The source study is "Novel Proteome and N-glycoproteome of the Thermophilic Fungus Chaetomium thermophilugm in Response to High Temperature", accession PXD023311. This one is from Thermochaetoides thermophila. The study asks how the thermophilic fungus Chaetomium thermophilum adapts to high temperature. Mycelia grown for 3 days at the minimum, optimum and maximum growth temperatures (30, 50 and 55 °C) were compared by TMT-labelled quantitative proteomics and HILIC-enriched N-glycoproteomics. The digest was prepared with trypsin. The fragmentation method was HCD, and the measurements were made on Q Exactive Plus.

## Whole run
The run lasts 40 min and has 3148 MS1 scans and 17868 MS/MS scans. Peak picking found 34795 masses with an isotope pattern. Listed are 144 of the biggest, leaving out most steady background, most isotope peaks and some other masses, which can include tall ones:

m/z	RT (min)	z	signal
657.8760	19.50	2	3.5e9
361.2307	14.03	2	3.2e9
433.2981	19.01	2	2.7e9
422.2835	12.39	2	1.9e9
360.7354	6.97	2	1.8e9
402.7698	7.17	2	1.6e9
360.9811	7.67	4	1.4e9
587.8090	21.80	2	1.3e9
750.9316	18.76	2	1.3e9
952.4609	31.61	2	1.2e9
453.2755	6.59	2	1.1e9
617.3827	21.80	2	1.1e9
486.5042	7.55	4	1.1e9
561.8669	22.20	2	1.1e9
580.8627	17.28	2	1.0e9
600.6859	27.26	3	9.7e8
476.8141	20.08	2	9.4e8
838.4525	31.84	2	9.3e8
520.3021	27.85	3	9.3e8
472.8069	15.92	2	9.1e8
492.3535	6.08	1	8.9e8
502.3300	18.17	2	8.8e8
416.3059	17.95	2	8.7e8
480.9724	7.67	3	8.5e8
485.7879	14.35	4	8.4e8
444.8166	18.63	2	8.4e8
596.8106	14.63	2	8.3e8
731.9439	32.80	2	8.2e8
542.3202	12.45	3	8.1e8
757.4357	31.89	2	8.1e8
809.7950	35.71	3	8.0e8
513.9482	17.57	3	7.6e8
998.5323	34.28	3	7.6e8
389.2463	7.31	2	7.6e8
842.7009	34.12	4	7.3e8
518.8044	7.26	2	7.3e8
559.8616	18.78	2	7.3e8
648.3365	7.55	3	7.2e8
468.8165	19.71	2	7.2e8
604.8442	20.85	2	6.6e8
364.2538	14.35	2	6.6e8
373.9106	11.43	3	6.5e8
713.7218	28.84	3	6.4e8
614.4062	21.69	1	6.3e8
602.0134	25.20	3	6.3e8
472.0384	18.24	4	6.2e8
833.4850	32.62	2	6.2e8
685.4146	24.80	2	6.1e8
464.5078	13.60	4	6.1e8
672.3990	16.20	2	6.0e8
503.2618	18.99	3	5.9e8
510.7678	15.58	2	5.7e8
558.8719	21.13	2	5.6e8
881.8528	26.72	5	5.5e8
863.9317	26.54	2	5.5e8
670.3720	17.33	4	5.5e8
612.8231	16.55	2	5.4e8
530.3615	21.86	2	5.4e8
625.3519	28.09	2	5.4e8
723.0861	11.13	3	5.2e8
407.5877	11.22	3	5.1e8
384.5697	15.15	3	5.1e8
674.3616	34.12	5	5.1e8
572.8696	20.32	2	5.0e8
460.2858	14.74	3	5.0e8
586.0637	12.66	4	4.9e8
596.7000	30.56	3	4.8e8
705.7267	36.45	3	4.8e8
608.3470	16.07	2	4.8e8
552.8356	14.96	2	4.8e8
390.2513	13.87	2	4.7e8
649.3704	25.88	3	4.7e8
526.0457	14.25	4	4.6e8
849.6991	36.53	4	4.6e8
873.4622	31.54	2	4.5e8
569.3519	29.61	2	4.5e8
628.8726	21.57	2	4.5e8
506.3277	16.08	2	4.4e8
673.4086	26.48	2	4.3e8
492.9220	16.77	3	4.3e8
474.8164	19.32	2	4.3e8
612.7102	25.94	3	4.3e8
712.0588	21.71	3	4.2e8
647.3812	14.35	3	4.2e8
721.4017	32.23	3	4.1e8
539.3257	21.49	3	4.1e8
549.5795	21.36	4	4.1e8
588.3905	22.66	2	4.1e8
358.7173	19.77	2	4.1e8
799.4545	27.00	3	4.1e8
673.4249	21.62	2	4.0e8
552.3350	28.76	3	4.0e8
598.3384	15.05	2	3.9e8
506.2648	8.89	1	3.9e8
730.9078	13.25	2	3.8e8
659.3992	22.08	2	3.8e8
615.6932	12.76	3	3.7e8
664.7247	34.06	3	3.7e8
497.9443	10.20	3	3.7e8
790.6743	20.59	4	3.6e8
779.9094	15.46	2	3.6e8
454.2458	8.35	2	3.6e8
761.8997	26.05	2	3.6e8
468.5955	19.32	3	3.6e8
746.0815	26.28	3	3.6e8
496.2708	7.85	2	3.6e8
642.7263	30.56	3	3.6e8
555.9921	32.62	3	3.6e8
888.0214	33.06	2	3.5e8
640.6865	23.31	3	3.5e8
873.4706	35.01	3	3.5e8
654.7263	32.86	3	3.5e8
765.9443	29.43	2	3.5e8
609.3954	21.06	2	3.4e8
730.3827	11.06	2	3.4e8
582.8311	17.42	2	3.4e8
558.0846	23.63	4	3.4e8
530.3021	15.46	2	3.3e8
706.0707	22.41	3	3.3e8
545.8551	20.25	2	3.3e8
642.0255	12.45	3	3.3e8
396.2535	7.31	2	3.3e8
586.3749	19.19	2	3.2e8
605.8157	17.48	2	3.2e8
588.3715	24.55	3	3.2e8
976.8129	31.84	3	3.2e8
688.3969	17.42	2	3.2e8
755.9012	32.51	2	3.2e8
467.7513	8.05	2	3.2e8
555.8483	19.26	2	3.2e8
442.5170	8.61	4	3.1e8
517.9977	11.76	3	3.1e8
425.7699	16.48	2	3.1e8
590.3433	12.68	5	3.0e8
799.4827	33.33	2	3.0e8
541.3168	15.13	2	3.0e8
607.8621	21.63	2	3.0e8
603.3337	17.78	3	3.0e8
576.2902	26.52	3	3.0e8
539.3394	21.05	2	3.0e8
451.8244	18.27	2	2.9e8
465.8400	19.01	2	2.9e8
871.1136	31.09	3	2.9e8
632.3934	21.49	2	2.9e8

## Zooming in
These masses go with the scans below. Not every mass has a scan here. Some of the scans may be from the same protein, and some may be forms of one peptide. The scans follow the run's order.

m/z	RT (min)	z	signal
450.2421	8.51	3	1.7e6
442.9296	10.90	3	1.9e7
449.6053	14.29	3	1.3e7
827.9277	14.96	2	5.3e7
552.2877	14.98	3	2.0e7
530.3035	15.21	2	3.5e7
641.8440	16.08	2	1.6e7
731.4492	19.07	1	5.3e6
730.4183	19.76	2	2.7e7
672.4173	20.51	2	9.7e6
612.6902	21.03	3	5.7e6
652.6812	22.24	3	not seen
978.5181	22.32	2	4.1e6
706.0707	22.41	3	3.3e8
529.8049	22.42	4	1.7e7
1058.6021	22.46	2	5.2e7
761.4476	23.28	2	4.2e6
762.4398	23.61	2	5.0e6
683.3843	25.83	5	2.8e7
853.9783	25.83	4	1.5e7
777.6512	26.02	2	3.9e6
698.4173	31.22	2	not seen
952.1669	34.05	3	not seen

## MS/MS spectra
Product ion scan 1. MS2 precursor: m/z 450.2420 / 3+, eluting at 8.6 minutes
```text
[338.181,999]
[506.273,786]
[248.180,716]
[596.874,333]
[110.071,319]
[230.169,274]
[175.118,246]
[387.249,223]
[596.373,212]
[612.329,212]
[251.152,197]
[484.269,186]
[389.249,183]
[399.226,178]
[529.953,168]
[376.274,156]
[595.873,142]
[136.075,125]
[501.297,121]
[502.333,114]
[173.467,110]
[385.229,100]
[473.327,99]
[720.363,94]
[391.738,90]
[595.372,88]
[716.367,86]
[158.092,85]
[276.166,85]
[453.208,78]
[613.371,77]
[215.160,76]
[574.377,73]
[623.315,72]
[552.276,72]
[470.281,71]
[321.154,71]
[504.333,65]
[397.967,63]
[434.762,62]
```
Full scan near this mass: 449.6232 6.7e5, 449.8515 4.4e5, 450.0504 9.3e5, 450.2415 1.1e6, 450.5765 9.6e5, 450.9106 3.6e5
Candidate: [TMT6plex]-RDQPAVDYR
Certainty: firm
Annotated peaks: 136.075 (imm Y), 158.092 (y1-NH3), 175.118 (y1), 230.169 (tag ion), 251.152 (b2²⁺), 321.154 (y2-NH3), 338.181 (y2), 399.226 (b5²⁺), 453.208 (y3), 484.269 (b2-NH3), 501.297 (b2), 506.273 (b7²⁺), 552.276 (y4), 612.329 (b3-NH3), 623.315 (y5), 720.363 (y6)

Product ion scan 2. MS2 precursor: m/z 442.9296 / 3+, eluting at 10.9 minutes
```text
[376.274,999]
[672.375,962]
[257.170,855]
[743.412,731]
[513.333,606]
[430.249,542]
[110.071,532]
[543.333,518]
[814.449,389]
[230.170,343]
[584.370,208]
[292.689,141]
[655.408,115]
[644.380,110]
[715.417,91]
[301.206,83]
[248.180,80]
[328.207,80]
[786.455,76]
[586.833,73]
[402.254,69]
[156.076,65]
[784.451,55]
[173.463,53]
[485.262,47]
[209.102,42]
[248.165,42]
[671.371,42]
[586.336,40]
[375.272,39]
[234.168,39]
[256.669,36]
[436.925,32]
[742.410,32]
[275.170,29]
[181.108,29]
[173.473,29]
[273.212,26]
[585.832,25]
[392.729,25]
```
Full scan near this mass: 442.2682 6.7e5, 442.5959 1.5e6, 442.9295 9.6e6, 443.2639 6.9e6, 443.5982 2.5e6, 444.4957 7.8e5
Candidate: [TMT6plex]-AEIEAAHK[TMT6plex]
Certainty: firm
Annotated peaks: 110.071 (imm H), 181.108 (internal AH-CO), 209.102 (internal AH), 230.170 (tag ion), 257.170 (y2²⁺), 273.212 (a1), 292.689 (y3²⁺), 301.206 (b1), 328.207 (y4²⁺), 376.274 (y1), 392.729 (y5²⁺), 402.254 (a2), 430.249 (b2), 436.925 (precursor-H2O³⁺), 513.333 (y2), 543.333 (b3), 584.370 (y3), 644.380 (a4), 655.408 (y4), 672.375 (b4), 715.417 (a5), 743.412 (b5), 784.451 (y5), 786.455 (a6), 814.449 (b6)

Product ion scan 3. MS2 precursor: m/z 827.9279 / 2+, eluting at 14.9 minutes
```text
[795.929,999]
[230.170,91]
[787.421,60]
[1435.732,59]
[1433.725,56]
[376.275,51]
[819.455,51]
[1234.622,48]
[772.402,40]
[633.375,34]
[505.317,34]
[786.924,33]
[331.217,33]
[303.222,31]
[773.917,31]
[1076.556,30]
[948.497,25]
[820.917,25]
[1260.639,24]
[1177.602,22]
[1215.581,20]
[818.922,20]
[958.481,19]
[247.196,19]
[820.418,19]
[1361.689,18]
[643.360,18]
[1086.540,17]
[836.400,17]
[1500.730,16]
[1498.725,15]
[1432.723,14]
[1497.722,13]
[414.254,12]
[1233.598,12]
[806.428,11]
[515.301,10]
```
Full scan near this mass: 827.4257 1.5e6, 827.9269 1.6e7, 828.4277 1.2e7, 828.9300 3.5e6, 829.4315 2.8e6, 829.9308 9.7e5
Candidate: [TMT6plex]-TM[Oxidation]TQEWQEK[TMT6plex]
Certainty: firm
Annotated peaks: 230.170 (tag ion), 303.222 (a1), 331.217 (b1), 376.275 (y1), 414.254 (b2-CH4SO), 505.317 (y2), 515.301 (b3-CH4SO), 633.375 (y3), 643.360 (b4-CH4SO), 772.402 (b5-CH4SO), 795.929 (precursor-CH4SO²⁺), 818.922 (precursor-H2O²⁺), 819.455 (y4), 836.400 (b5), 948.497 (y5), 958.481 (b6-CH4SO), 1076.556 (y6), 1086.540 (b7-CH4SO), 1177.602 (y7), 1215.581 (b8-CH4SO), 1260.639 (y8-CH4SO)

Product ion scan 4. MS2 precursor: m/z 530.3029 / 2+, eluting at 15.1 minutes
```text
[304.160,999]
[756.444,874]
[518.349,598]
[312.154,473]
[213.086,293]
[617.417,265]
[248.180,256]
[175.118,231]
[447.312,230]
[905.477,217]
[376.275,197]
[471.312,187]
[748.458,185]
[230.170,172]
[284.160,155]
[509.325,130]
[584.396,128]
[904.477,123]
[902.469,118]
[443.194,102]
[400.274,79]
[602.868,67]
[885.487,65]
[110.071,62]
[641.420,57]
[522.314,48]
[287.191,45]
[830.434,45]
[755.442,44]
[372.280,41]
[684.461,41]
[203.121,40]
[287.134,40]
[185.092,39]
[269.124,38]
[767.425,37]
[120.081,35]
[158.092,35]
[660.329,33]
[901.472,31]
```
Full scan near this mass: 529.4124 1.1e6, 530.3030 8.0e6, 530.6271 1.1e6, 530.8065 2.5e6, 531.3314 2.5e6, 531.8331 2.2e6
Candidate: [TMT6plex]-GLAIGDER
Certainty: firm
Annotated peaks: 158.092 (y1-NH3), 175.118 (y1), 230.170 (tag ion), 287.134 (y2-NH3), 287.191 (b1), 304.160 (y2), 372.280 (a2), 400.274 (b2), 471.312 (b3), 584.396 (b4), 641.420 (b5), 660.329 (y6), 756.444 (b6), 885.487 (b7)

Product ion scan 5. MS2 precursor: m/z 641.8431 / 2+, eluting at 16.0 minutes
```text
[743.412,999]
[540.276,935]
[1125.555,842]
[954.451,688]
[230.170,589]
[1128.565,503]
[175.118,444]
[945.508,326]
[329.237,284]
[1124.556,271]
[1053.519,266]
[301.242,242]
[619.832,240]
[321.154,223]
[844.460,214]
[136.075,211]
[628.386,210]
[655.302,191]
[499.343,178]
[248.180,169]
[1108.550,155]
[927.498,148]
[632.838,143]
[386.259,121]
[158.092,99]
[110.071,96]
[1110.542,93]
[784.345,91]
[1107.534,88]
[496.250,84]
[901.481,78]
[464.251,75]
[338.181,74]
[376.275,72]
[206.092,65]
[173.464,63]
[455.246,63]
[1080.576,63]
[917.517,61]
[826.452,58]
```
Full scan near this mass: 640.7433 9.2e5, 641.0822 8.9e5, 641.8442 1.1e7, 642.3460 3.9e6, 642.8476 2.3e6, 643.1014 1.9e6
Candidate: [TMT6plex]-VGIEDTTYR
Certainty: firm
Annotated peaks: 136.075 (imm Y), 158.092 (y1-NH3), 175.118 (y1), 230.170 (tag ion), 301.242 (a1), 321.154 (y2-NH3), 329.237 (b1), 338.181 (y2), 386.259 (b2), 499.343 (b3), 540.276 (y4), 628.386 (b4), 632.838 (precursor-H2O²⁺), 655.302 (y5), 743.412 (b5), 784.345 (y6), 826.452 (b6-H2O), 844.460 (b6), 917.517 (a7), 927.498 (b7-H2O), 945.508 (b7), 954.451 (y8)

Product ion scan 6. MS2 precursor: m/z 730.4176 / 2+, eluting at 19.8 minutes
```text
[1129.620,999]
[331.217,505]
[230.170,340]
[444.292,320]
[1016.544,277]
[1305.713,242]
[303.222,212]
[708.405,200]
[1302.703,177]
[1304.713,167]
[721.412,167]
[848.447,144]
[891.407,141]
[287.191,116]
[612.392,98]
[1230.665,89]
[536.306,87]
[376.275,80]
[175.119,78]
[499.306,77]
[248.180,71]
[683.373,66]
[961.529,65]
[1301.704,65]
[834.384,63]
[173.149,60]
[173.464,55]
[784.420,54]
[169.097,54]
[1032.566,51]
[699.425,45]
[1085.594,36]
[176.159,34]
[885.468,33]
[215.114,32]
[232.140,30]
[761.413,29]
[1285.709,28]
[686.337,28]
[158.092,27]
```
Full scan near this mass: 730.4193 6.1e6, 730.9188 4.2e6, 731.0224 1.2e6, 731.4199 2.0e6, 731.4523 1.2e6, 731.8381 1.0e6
Candidate: [TMT6plex]-TPAISTTDLVGR
Certainty: firm
Annotated peaks: 158.092 (y1-NH3), 169.097 (internal PA), 175.119 (y1), 215.114 (y2-NH3), 230.170 (tag ion), 232.140 (y2), 303.222 (a1), 331.217 (b1), 444.292 (y4), 499.306 (b3), 612.392 (b4), 699.425 (b5), 721.412 (precursor-H2O²⁺), 761.413 (y7), 848.447 (y8), 961.529 (y9), 1016.544 (b8), 1032.566 (y10), 1129.620 (b9), 1285.709 (b11)

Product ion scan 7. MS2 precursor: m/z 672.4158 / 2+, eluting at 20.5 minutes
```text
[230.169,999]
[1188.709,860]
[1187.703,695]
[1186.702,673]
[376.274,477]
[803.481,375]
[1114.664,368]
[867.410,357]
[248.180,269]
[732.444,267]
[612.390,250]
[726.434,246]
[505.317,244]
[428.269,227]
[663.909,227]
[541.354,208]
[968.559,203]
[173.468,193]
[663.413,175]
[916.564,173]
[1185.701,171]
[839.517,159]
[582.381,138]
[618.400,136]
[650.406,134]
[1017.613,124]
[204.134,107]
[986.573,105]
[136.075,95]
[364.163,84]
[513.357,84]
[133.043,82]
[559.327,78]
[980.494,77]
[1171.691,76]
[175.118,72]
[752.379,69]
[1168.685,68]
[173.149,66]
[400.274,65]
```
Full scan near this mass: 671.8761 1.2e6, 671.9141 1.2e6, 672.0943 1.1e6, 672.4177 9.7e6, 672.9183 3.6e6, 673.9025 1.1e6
Candidate: [TMT6plex]-PTLANIEK[TMT6plex]
Certainty: firm
Annotated peaks: 230.169 (tag ion), 376.274 (y1), 400.274 (a2), 428.269 (b2), 505.317 (y2), 513.357 (a3), 541.354 (b3), 612.390 (b4), 618.400 (y3), 663.413 (precursor-H2O²⁺), 663.909 (precursor-NH3²⁺), 726.434 (b5), 732.444 (y4), 803.481 (y5), 839.517 (b6), 916.564 (y6), 968.559 (b7), 1017.613 (y7)

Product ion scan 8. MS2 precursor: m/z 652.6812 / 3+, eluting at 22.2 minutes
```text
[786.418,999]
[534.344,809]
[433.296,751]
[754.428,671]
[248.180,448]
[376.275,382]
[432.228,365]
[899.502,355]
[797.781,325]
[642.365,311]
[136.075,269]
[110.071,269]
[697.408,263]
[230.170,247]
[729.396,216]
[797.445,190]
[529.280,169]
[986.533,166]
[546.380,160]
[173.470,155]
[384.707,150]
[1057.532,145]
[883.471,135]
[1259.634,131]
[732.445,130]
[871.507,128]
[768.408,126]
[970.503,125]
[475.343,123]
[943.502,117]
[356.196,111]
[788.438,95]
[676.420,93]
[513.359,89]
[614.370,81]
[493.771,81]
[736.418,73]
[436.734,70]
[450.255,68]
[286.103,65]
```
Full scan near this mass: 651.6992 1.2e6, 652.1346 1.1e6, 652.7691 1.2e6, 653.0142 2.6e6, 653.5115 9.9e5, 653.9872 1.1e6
Candidate: [TMT6plex]-SDPLSGISSEGYTGK[TMT6plex]
Certainty: firm
Annotated peaks: 136.075 (imm Y), 230.170 (tag ion), 376.275 (y1), 432.228 (b2), 433.296 (y2), 529.280 (b3), 534.344 (y3), 614.370 (a4), 642.365 (b4), 697.408 (y4), 729.396 (b5), 736.418 (y5-H2O), 754.428 (y5), 768.408 (b6-H2O), 786.418 (b6), 871.507 (a7), 883.471 (y6), 899.502 (b7), 970.503 (y7), 986.533 (b8), 1057.532 (y8), 1259.634 (b11)

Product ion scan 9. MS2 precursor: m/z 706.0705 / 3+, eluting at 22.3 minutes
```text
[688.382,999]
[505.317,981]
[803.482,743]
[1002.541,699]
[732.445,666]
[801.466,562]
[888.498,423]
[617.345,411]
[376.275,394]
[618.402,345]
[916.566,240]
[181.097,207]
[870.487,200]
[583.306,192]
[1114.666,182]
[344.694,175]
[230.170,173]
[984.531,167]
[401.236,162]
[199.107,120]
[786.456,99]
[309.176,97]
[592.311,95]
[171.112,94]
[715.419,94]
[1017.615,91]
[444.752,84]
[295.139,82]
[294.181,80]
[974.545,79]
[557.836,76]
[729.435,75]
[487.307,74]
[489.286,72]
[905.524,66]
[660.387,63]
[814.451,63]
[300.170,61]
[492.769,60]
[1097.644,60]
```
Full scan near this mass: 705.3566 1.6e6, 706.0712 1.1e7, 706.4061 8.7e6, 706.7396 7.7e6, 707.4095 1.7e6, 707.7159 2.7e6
Relative to scan 7, the neutral mass is about 772.37 Da heavier. Recurring here: that scan's y1, y2, y3, y4, y5, y6 and y7.
Candidate: [TMT6plex]-ASTQALSNPTLANIEK[TMT6plex]
Certainty: firm
Annotated peaks: 171.112 (internal PT-CO), 181.097 (internal PT-H2O), 199.107 (internal PT), 230.170 (tag ion), 376.275 (y1), 487.307 (y2-H2O), 489.286 (b3), 505.317 (y2), 557.836 (y8²⁺), 617.345 (b4), 618.402 (y3), 660.387 (a5), 688.382 (b5), 715.419 (y4-NH3), 732.445 (y4), 786.456 (y5-NH3), 801.466 (b6), 803.482 (y5), 870.487 (b7-H2O), 888.498 (b7), 916.566 (y6), 974.545 (a8), 984.531 (b8-H2O), 1002.541 (b8), 1017.615 (y7), 1097.644 (y8-NH3), 1114.666 (y8)

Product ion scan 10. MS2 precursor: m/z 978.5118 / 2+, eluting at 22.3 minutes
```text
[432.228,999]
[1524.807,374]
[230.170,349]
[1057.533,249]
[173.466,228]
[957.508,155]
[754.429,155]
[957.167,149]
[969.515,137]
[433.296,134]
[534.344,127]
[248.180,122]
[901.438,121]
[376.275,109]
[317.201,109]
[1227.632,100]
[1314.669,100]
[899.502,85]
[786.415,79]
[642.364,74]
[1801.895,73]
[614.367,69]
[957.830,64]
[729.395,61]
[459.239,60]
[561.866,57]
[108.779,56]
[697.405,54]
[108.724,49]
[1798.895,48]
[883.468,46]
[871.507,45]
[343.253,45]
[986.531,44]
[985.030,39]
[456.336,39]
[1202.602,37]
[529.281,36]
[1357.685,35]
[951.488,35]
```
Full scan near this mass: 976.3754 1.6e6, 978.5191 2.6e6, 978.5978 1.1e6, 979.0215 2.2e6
The same neutral mass as scan 8, in a different charge state and at about the same time. The peaks in common include that scan's b8, y1, y2, y3, y4, y5, y6 and y8.
Candidate: [TMT6plex]-SDPLSGISSEGYTGK[TMT6plex]
Certainty: good
Annotated peaks: 230.170 (tag ion), 317.201 (b1), 376.275 (y1), 432.228 (b2), 433.296 (y2), 529.281 (b3), 534.344 (y3), 614.367 (a4), 642.364 (b4), 697.405 (y4), 729.395 (b5), 754.429 (y5), 786.415 (b6), 871.507 (a7), 883.468 (y6), 899.502 (b7), 969.515 (precursor-H2O²⁺), 986.531 (b8), 1057.533 (y8), 1202.602 (b10), 1227.632 (y10), 1314.669 (y11), 1524.807 (y13)

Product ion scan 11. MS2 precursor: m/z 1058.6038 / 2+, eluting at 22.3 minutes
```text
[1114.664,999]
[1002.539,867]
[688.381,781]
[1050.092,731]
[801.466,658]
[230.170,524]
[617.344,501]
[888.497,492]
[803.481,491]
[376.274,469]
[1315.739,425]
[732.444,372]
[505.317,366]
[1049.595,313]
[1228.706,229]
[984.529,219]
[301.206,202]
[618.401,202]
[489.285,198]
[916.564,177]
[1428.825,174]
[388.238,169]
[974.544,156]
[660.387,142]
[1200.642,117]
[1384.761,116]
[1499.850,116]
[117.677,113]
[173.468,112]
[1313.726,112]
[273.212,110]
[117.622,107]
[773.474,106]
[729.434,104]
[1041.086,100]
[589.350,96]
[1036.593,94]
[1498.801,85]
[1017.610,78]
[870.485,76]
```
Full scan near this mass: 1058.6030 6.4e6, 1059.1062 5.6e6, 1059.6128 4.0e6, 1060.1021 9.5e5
Same neutral mass as scan 9, in a different charge state and at about the same time. Shared peaks include scan 9's y1, y2, y3, y4, y5, y6, y7 and y8.
Candidate: [TMT6plex]-ASTQALSNPTLANIEK[TMT6plex]
Certainty: firm
Annotated peaks: 230.170 (tag ion), 273.212 (a1), 301.206 (b1), 376.274 (y1), 388.238 (b2), 489.285 (b3), 505.317 (y2), 589.350 (a4), 617.344 (b4), 618.401 (y3), 660.387 (a5), 688.381 (b5), 732.444 (y4), 773.474 (a6), 801.466 (b6), 803.481 (y5), 870.485 (b7-H2O), 888.497 (b7), 916.564 (y6), 974.544 (a8), 984.529 (b8-H2O), 1002.539 (b8), 1017.610 (y7), 1049.595 (precursor-H2O²⁺), 1050.092 (precursor-NH3²⁺), 1114.664 (y8), 1200.642 (b10), 1228.706 (y9), 1313.726 (b11), 1315.739 (y10), 1384.761 (b12), 1428.825 (y11), 1498.801 (b13), 1499.850 (y12)

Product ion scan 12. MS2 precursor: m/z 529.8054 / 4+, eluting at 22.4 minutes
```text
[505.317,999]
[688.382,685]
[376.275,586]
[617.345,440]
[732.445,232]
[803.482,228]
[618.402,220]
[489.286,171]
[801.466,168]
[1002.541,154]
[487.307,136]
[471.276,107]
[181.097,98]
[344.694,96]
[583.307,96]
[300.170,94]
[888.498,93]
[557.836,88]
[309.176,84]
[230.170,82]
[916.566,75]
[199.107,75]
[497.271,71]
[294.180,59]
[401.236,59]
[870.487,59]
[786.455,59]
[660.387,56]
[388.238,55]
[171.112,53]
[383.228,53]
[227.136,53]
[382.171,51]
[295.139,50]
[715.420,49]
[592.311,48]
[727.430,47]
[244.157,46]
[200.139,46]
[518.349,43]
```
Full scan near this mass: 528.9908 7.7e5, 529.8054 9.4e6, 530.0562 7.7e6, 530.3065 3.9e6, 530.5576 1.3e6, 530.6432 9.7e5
The same neutral mass as scan 11, in a different charge state and at about the same time. The peaks in common include scan 11's b7, b8, y1, y2, y3, y4, y5 and y6.
Candidate: [TMT6plex]-ASTQALSNPTLANIEK[TMT6plex]
Certainty: firm
Annotated peaks: 171.112 (internal PT-CO), 181.097 (internal PT-H2O), 199.107 (internal PT), 230.170 (tag ion), 244.157 (y2-H2O²⁺), 376.275 (y1), 383.228 (internal PTLA), 388.238 (b2), 471.276 (b3-H2O), 487.307 (y2-H2O), 489.286 (b3), 497.271 (internal PTLAN), 505.317 (y2), 557.836 (y8²⁺), 617.345 (b4), 618.402 (y3), 660.387 (a5), 688.382 (b5), 715.420 (y4-NH3), 732.445 (y4), 786.455 (y5-NH3), 801.466 (b6), 803.482 (y5), 870.487 (b7-H2O), 888.498 (b7), 916.566 (y6), 1002.541 (b8)

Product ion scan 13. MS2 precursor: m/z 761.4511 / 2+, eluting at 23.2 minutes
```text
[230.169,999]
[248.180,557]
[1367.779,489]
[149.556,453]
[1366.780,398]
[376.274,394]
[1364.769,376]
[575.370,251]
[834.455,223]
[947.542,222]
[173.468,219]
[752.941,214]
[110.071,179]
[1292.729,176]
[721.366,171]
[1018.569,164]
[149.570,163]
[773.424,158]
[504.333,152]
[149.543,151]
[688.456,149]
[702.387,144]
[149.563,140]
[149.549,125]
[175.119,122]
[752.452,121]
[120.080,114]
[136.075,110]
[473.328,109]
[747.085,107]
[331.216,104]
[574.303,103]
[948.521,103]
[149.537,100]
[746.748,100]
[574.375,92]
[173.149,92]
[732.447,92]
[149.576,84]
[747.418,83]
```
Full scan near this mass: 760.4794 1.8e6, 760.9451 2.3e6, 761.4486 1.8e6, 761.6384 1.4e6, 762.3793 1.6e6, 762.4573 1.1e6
Candidate: [TMT6plex]-TNEFLIAQK[TMT6plex]
Certainty: firm
Annotated peaks: 120.080 (imm F), 230.169 (tag ion), 331.216 (b1), 376.274 (y1), 504.333 (y2), 574.303 (b3), 575.370 (y3), 688.456 (y4), 721.366 (b4), 752.452 (precursor-H2O²⁺), 752.941 (precursor-NH3²⁺), 834.455 (b5), 947.542 (b6), 1018.569 (b7)

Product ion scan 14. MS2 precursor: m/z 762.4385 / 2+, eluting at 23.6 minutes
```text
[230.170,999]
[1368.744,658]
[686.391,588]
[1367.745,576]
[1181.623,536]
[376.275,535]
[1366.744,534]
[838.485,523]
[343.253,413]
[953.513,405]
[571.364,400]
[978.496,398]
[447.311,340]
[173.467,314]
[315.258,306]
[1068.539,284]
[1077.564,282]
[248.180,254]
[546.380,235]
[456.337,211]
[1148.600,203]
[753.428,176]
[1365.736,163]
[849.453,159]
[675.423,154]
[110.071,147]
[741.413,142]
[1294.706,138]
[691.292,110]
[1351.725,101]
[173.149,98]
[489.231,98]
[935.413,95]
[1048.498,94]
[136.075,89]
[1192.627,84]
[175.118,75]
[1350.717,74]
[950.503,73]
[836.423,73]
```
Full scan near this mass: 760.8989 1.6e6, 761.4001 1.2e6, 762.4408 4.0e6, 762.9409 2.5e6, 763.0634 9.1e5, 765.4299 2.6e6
Candidate: [TMT6plex]-IIDDYEVAK[TMT6plex]
Certainty: firm
Annotated peaks: 136.075 (imm Y), 230.170 (tag ion), 315.258 (a1), 343.253 (b1), 376.275 (y1), 447.311 (y2), 456.337 (b2), 546.380 (y3), 571.364 (b3), 675.423 (y4), 686.391 (b4), 753.428 (precursor-H2O²⁺), 838.485 (y5), 849.453 (b5), 950.503 (a6), 953.513 (y6), 978.496 (b6), 1068.539 (y7), 1077.564 (b7), 1148.600 (b8), 1181.623 (y8)

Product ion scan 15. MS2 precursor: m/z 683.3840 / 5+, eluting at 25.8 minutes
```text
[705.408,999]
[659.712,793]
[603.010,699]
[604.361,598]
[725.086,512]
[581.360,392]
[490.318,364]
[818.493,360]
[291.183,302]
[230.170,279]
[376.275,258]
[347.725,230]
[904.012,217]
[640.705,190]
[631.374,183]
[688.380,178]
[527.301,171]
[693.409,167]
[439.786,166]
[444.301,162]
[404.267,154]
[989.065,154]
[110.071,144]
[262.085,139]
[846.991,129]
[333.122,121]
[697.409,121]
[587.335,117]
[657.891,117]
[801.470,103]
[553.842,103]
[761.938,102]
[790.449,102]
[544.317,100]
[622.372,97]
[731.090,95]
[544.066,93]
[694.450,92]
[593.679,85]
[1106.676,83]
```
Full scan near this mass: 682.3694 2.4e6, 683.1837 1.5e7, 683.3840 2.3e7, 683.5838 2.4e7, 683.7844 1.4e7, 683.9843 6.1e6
Candidate: [TMT6plex]-TIHILAIDHAAHGLNIGLTAM[Oxidation]NALTNNK[TMT6plex] picked at isotope +1
Certainty: firm
Annotated peaks: 110.071 (imm H), 230.170 (tag ion), 262.085 (internal M[Oxidation]N), 291.183 (b3²⁺), 333.122 (internal AM[Oxidation]N), 347.725 (b4²⁺), 376.275 (y1), 404.267 (b5²⁺), 439.786 (b6²⁺), 444.301 (b2), 490.318 (y2), 527.301 (b13³⁺), 553.842 (b8²⁺), 581.360 (b3), 587.335 (y3-NH3), 603.010 (b15³⁺), 604.361 (y3), 622.372 (b9²⁺), 640.705 (b16³⁺), 657.891 (b10²⁺), 659.712 (b17³⁺), 688.380 (y4-NH3), 693.409 (b11²⁺), 694.450 (b4), 697.409 (b18³⁺), 705.408 (y4), 731.090 (b19³⁺), 761.938 (b12²⁺), 790.449 (b13²⁺), 801.470 (y5-NH3), 818.493 (y5), 846.991 (b14²⁺), 904.012 (b15²⁺), 989.065 (b17²⁺), 1106.676 (b8)

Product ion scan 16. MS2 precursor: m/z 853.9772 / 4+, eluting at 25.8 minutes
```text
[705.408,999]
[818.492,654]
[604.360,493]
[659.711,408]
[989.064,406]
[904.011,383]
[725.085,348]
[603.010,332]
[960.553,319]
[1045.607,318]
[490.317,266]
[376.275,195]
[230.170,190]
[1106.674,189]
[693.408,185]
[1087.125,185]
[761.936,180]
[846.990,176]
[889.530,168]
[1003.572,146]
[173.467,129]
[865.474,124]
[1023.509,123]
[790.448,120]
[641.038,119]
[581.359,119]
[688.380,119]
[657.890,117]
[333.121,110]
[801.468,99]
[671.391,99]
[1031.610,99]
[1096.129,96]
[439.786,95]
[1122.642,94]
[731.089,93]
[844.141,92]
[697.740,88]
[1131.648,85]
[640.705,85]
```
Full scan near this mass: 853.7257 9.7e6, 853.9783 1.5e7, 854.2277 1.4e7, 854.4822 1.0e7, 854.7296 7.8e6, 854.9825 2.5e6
Candidate: [TMT6plex]-TIHILAIDHAAHGLNIGLTAM[Oxidation]NALTNNK[TMT6plex] picked at isotope +1
Certainty: firm
Annotated peaks: 230.170 (tag ion), 333.121 (internal AM[Oxidation]N), 376.275 (y1), 439.786 (b6²⁺), 490.317 (y2), 581.359 (b3), 603.010 (b15³⁺), 604.360 (y3), 640.705 (b16³⁺), 641.038 (b16³⁺ iso1), 657.890 (b10²⁺), 659.711 (b17³⁺), 688.380 (y4-NH3), 693.408 (b11²⁺), 705.408 (y4), 731.089 (b19³⁺), 761.936 (b12²⁺), 790.448 (b13²⁺), 801.468 (y5-NH3), 818.492 (y5), 846.990 (b14²⁺), 865.474 (b23³⁺), 889.530 (y6), 904.011 (b15²⁺), 960.553 (b16²⁺), 989.064 (b17²⁺), 1003.572 (y7), 1045.607 (b18²⁺), 1087.125 (b19-H2O²⁺), 1096.129 (b19²⁺), 1106.674 (b8), 1122.642 (b20-H2O²⁺), 1131.648 (b20²⁺)

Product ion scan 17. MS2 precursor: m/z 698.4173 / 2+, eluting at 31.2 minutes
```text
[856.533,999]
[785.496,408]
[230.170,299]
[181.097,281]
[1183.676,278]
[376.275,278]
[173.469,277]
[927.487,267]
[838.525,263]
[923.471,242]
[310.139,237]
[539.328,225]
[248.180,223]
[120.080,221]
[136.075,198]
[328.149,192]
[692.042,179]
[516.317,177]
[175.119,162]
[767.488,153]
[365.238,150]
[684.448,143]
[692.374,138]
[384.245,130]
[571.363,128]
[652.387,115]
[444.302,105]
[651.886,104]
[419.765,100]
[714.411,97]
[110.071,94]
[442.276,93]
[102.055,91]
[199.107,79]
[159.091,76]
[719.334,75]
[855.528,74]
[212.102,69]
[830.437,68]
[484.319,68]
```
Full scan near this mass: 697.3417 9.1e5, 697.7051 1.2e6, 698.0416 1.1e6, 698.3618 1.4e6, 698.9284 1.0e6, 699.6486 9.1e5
Candidate: not identified

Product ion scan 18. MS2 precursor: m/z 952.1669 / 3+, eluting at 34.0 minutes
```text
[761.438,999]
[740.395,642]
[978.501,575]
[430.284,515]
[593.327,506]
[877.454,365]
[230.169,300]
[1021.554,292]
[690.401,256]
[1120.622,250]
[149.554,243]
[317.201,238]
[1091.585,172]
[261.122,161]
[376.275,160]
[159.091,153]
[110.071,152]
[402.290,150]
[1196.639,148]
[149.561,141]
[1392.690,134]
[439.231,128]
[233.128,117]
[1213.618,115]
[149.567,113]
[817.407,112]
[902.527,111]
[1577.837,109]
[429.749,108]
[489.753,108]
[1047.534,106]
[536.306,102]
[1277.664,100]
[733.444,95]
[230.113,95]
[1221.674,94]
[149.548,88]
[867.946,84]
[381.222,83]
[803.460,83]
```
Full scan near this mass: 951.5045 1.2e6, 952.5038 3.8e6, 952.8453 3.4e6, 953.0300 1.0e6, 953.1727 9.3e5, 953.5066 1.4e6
Candidate: [TMT6plex]-SIPYAPYVTQLDWITHFGC[Carbamidomethyl]K[TMT6plex]
Certainty: firm
Annotated peaks: 110.071 (imm H), 159.091 (imm W), 230.113 (internal TQ), 230.169 (tag ion), 233.128 (internal PY-CO), 261.122 (internal PY), 317.201 (b1), 376.275 (y1), 402.290 (a2), 430.284 (b2), 439.231 (y5²⁺), 489.753 (y6²⁺), 536.306 (y2), 593.327 (y3), 690.401 (b4), 733.444 (a5), 740.395 (y4), 761.438 (b5), 867.946 (y12²⁺), 877.454 (y5), 978.501 (y6), 1021.554 (b7), 1047.534 (y15²⁺), 1091.585 (y7), 1120.622 (b8), 1221.674 (b9), 1277.664 (y8), 1392.690 (y9), 1577.837 (b12)

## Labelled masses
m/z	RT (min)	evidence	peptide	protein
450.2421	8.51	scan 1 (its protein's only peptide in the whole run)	[TMT6plex]-RDQPAVDYR	SANT SWI3, ADA2, N-coR and TFIIIB'' DNA-binding domain-containing protein (G0SFX6) (rests on one peptide)
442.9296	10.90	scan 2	[TMT6plex]-AEIEAAHK[TMT6plex]	ethanolamine-phosphate cytidylyltransferase (G0SEA4)
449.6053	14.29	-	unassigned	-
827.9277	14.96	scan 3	[TMT6plex]-TM[Oxidation]TQEWQEK[TMT6plex]	Cytochrome c oxidase polypeptide V (G0RZ05)
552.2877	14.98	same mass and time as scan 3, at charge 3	[TMT6plex]-TM[Oxidation]TQEWQEK[TMT6plex]	Cytochrome c oxidase polypeptide V (G0RZ05)
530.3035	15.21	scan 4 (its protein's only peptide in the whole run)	[TMT6plex]-GLAIGDER	Uncharacterized protein (G0S7M3) (rests on one peptide)
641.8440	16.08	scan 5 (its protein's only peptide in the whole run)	[TMT6plex]-VGIEDTTYR	Prephenate dehydrogenase [NADP(+)] (G0S6V7) (rests on one peptide)
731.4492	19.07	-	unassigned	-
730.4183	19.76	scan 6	[TMT6plex]-TPAISTTDLVGR	ethanolamine-phosphate cytidylyltransferase (G0SEA4)
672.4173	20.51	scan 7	[TMT6plex]-PTLANIEK[TMT6plex]	Cytochrome c oxidase polypeptide V (G0RZ05)
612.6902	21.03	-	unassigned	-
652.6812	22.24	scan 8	[TMT6plex]-SDPLSGISSEGYTGK[TMT6plex]	Cytochrome c oxidase polypeptide V (G0RZ05)
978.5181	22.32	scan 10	[TMT6plex]-SDPLSGISSEGYTGK[TMT6plex]	Cytochrome c oxidase polypeptide V (G0RZ05)
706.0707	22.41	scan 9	[TMT6plex]-ASTQALSNPTLANIEK[TMT6plex]	Cytochrome c oxidase polypeptide V (G0RZ05)
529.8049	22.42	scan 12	[TMT6plex]-ASTQALSNPTLANIEK[TMT6plex]	Cytochrome c oxidase polypeptide V (G0RZ05)
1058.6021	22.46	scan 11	[TMT6plex]-ASTQALSNPTLANIEK[TMT6plex]	Cytochrome c oxidase polypeptide V (G0RZ05)
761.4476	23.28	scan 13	[TMT6plex]-TNEFLIAQK[TMT6plex]	Cytochrome c oxidase polypeptide V (G0RZ05)
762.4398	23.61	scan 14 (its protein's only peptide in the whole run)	[TMT6plex]-IIDDYEVAK[TMT6plex]	Uncharacterized protein (G0S6N5) (rests on one peptide)
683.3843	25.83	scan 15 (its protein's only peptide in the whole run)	[TMT6plex]-TIHILAIDHAAHGLNIGLTAM[Oxidation]NALTNNK[TMT6plex] picked at isotope +1	Uncharacterized protein (G0SH28) (rests on one peptide)
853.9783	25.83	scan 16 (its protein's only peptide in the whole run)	[TMT6plex]-TIHILAIDHAAHGLNIGLTAM[Oxidation]NALTNNK[TMT6plex] picked at isotope +1	Uncharacterized protein (G0SH28) (rests on one peptide)
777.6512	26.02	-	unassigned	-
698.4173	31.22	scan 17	unassigned	-
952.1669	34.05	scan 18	[TMT6plex]-SIPYAPYVTQLDWITHFGC[Carbamidomethyl]K[TMT6plex]	ethanolamine-phosphate cytidylyltransferase (G0SEA4)

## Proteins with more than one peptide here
- Scans 2, 6 and 18: 3 peptides of ethanolamine-phosphate cytidylyltransferase (CTHT_0063050, G0SEA4, Chaetomium thermophilum). These scans cover residues 84-103, 136-147 and 409-416 of its 424 residues.
- Scans 3, 7, 8, 9, 10, 11, 12 and 13: 5 peptides of Cytochrome c oxidase polypeptide V (CTHT_0001220, G0RZ05, Chaetomium thermophilum). These scans cover residues 23-38 and 124-156 of its 166 residues.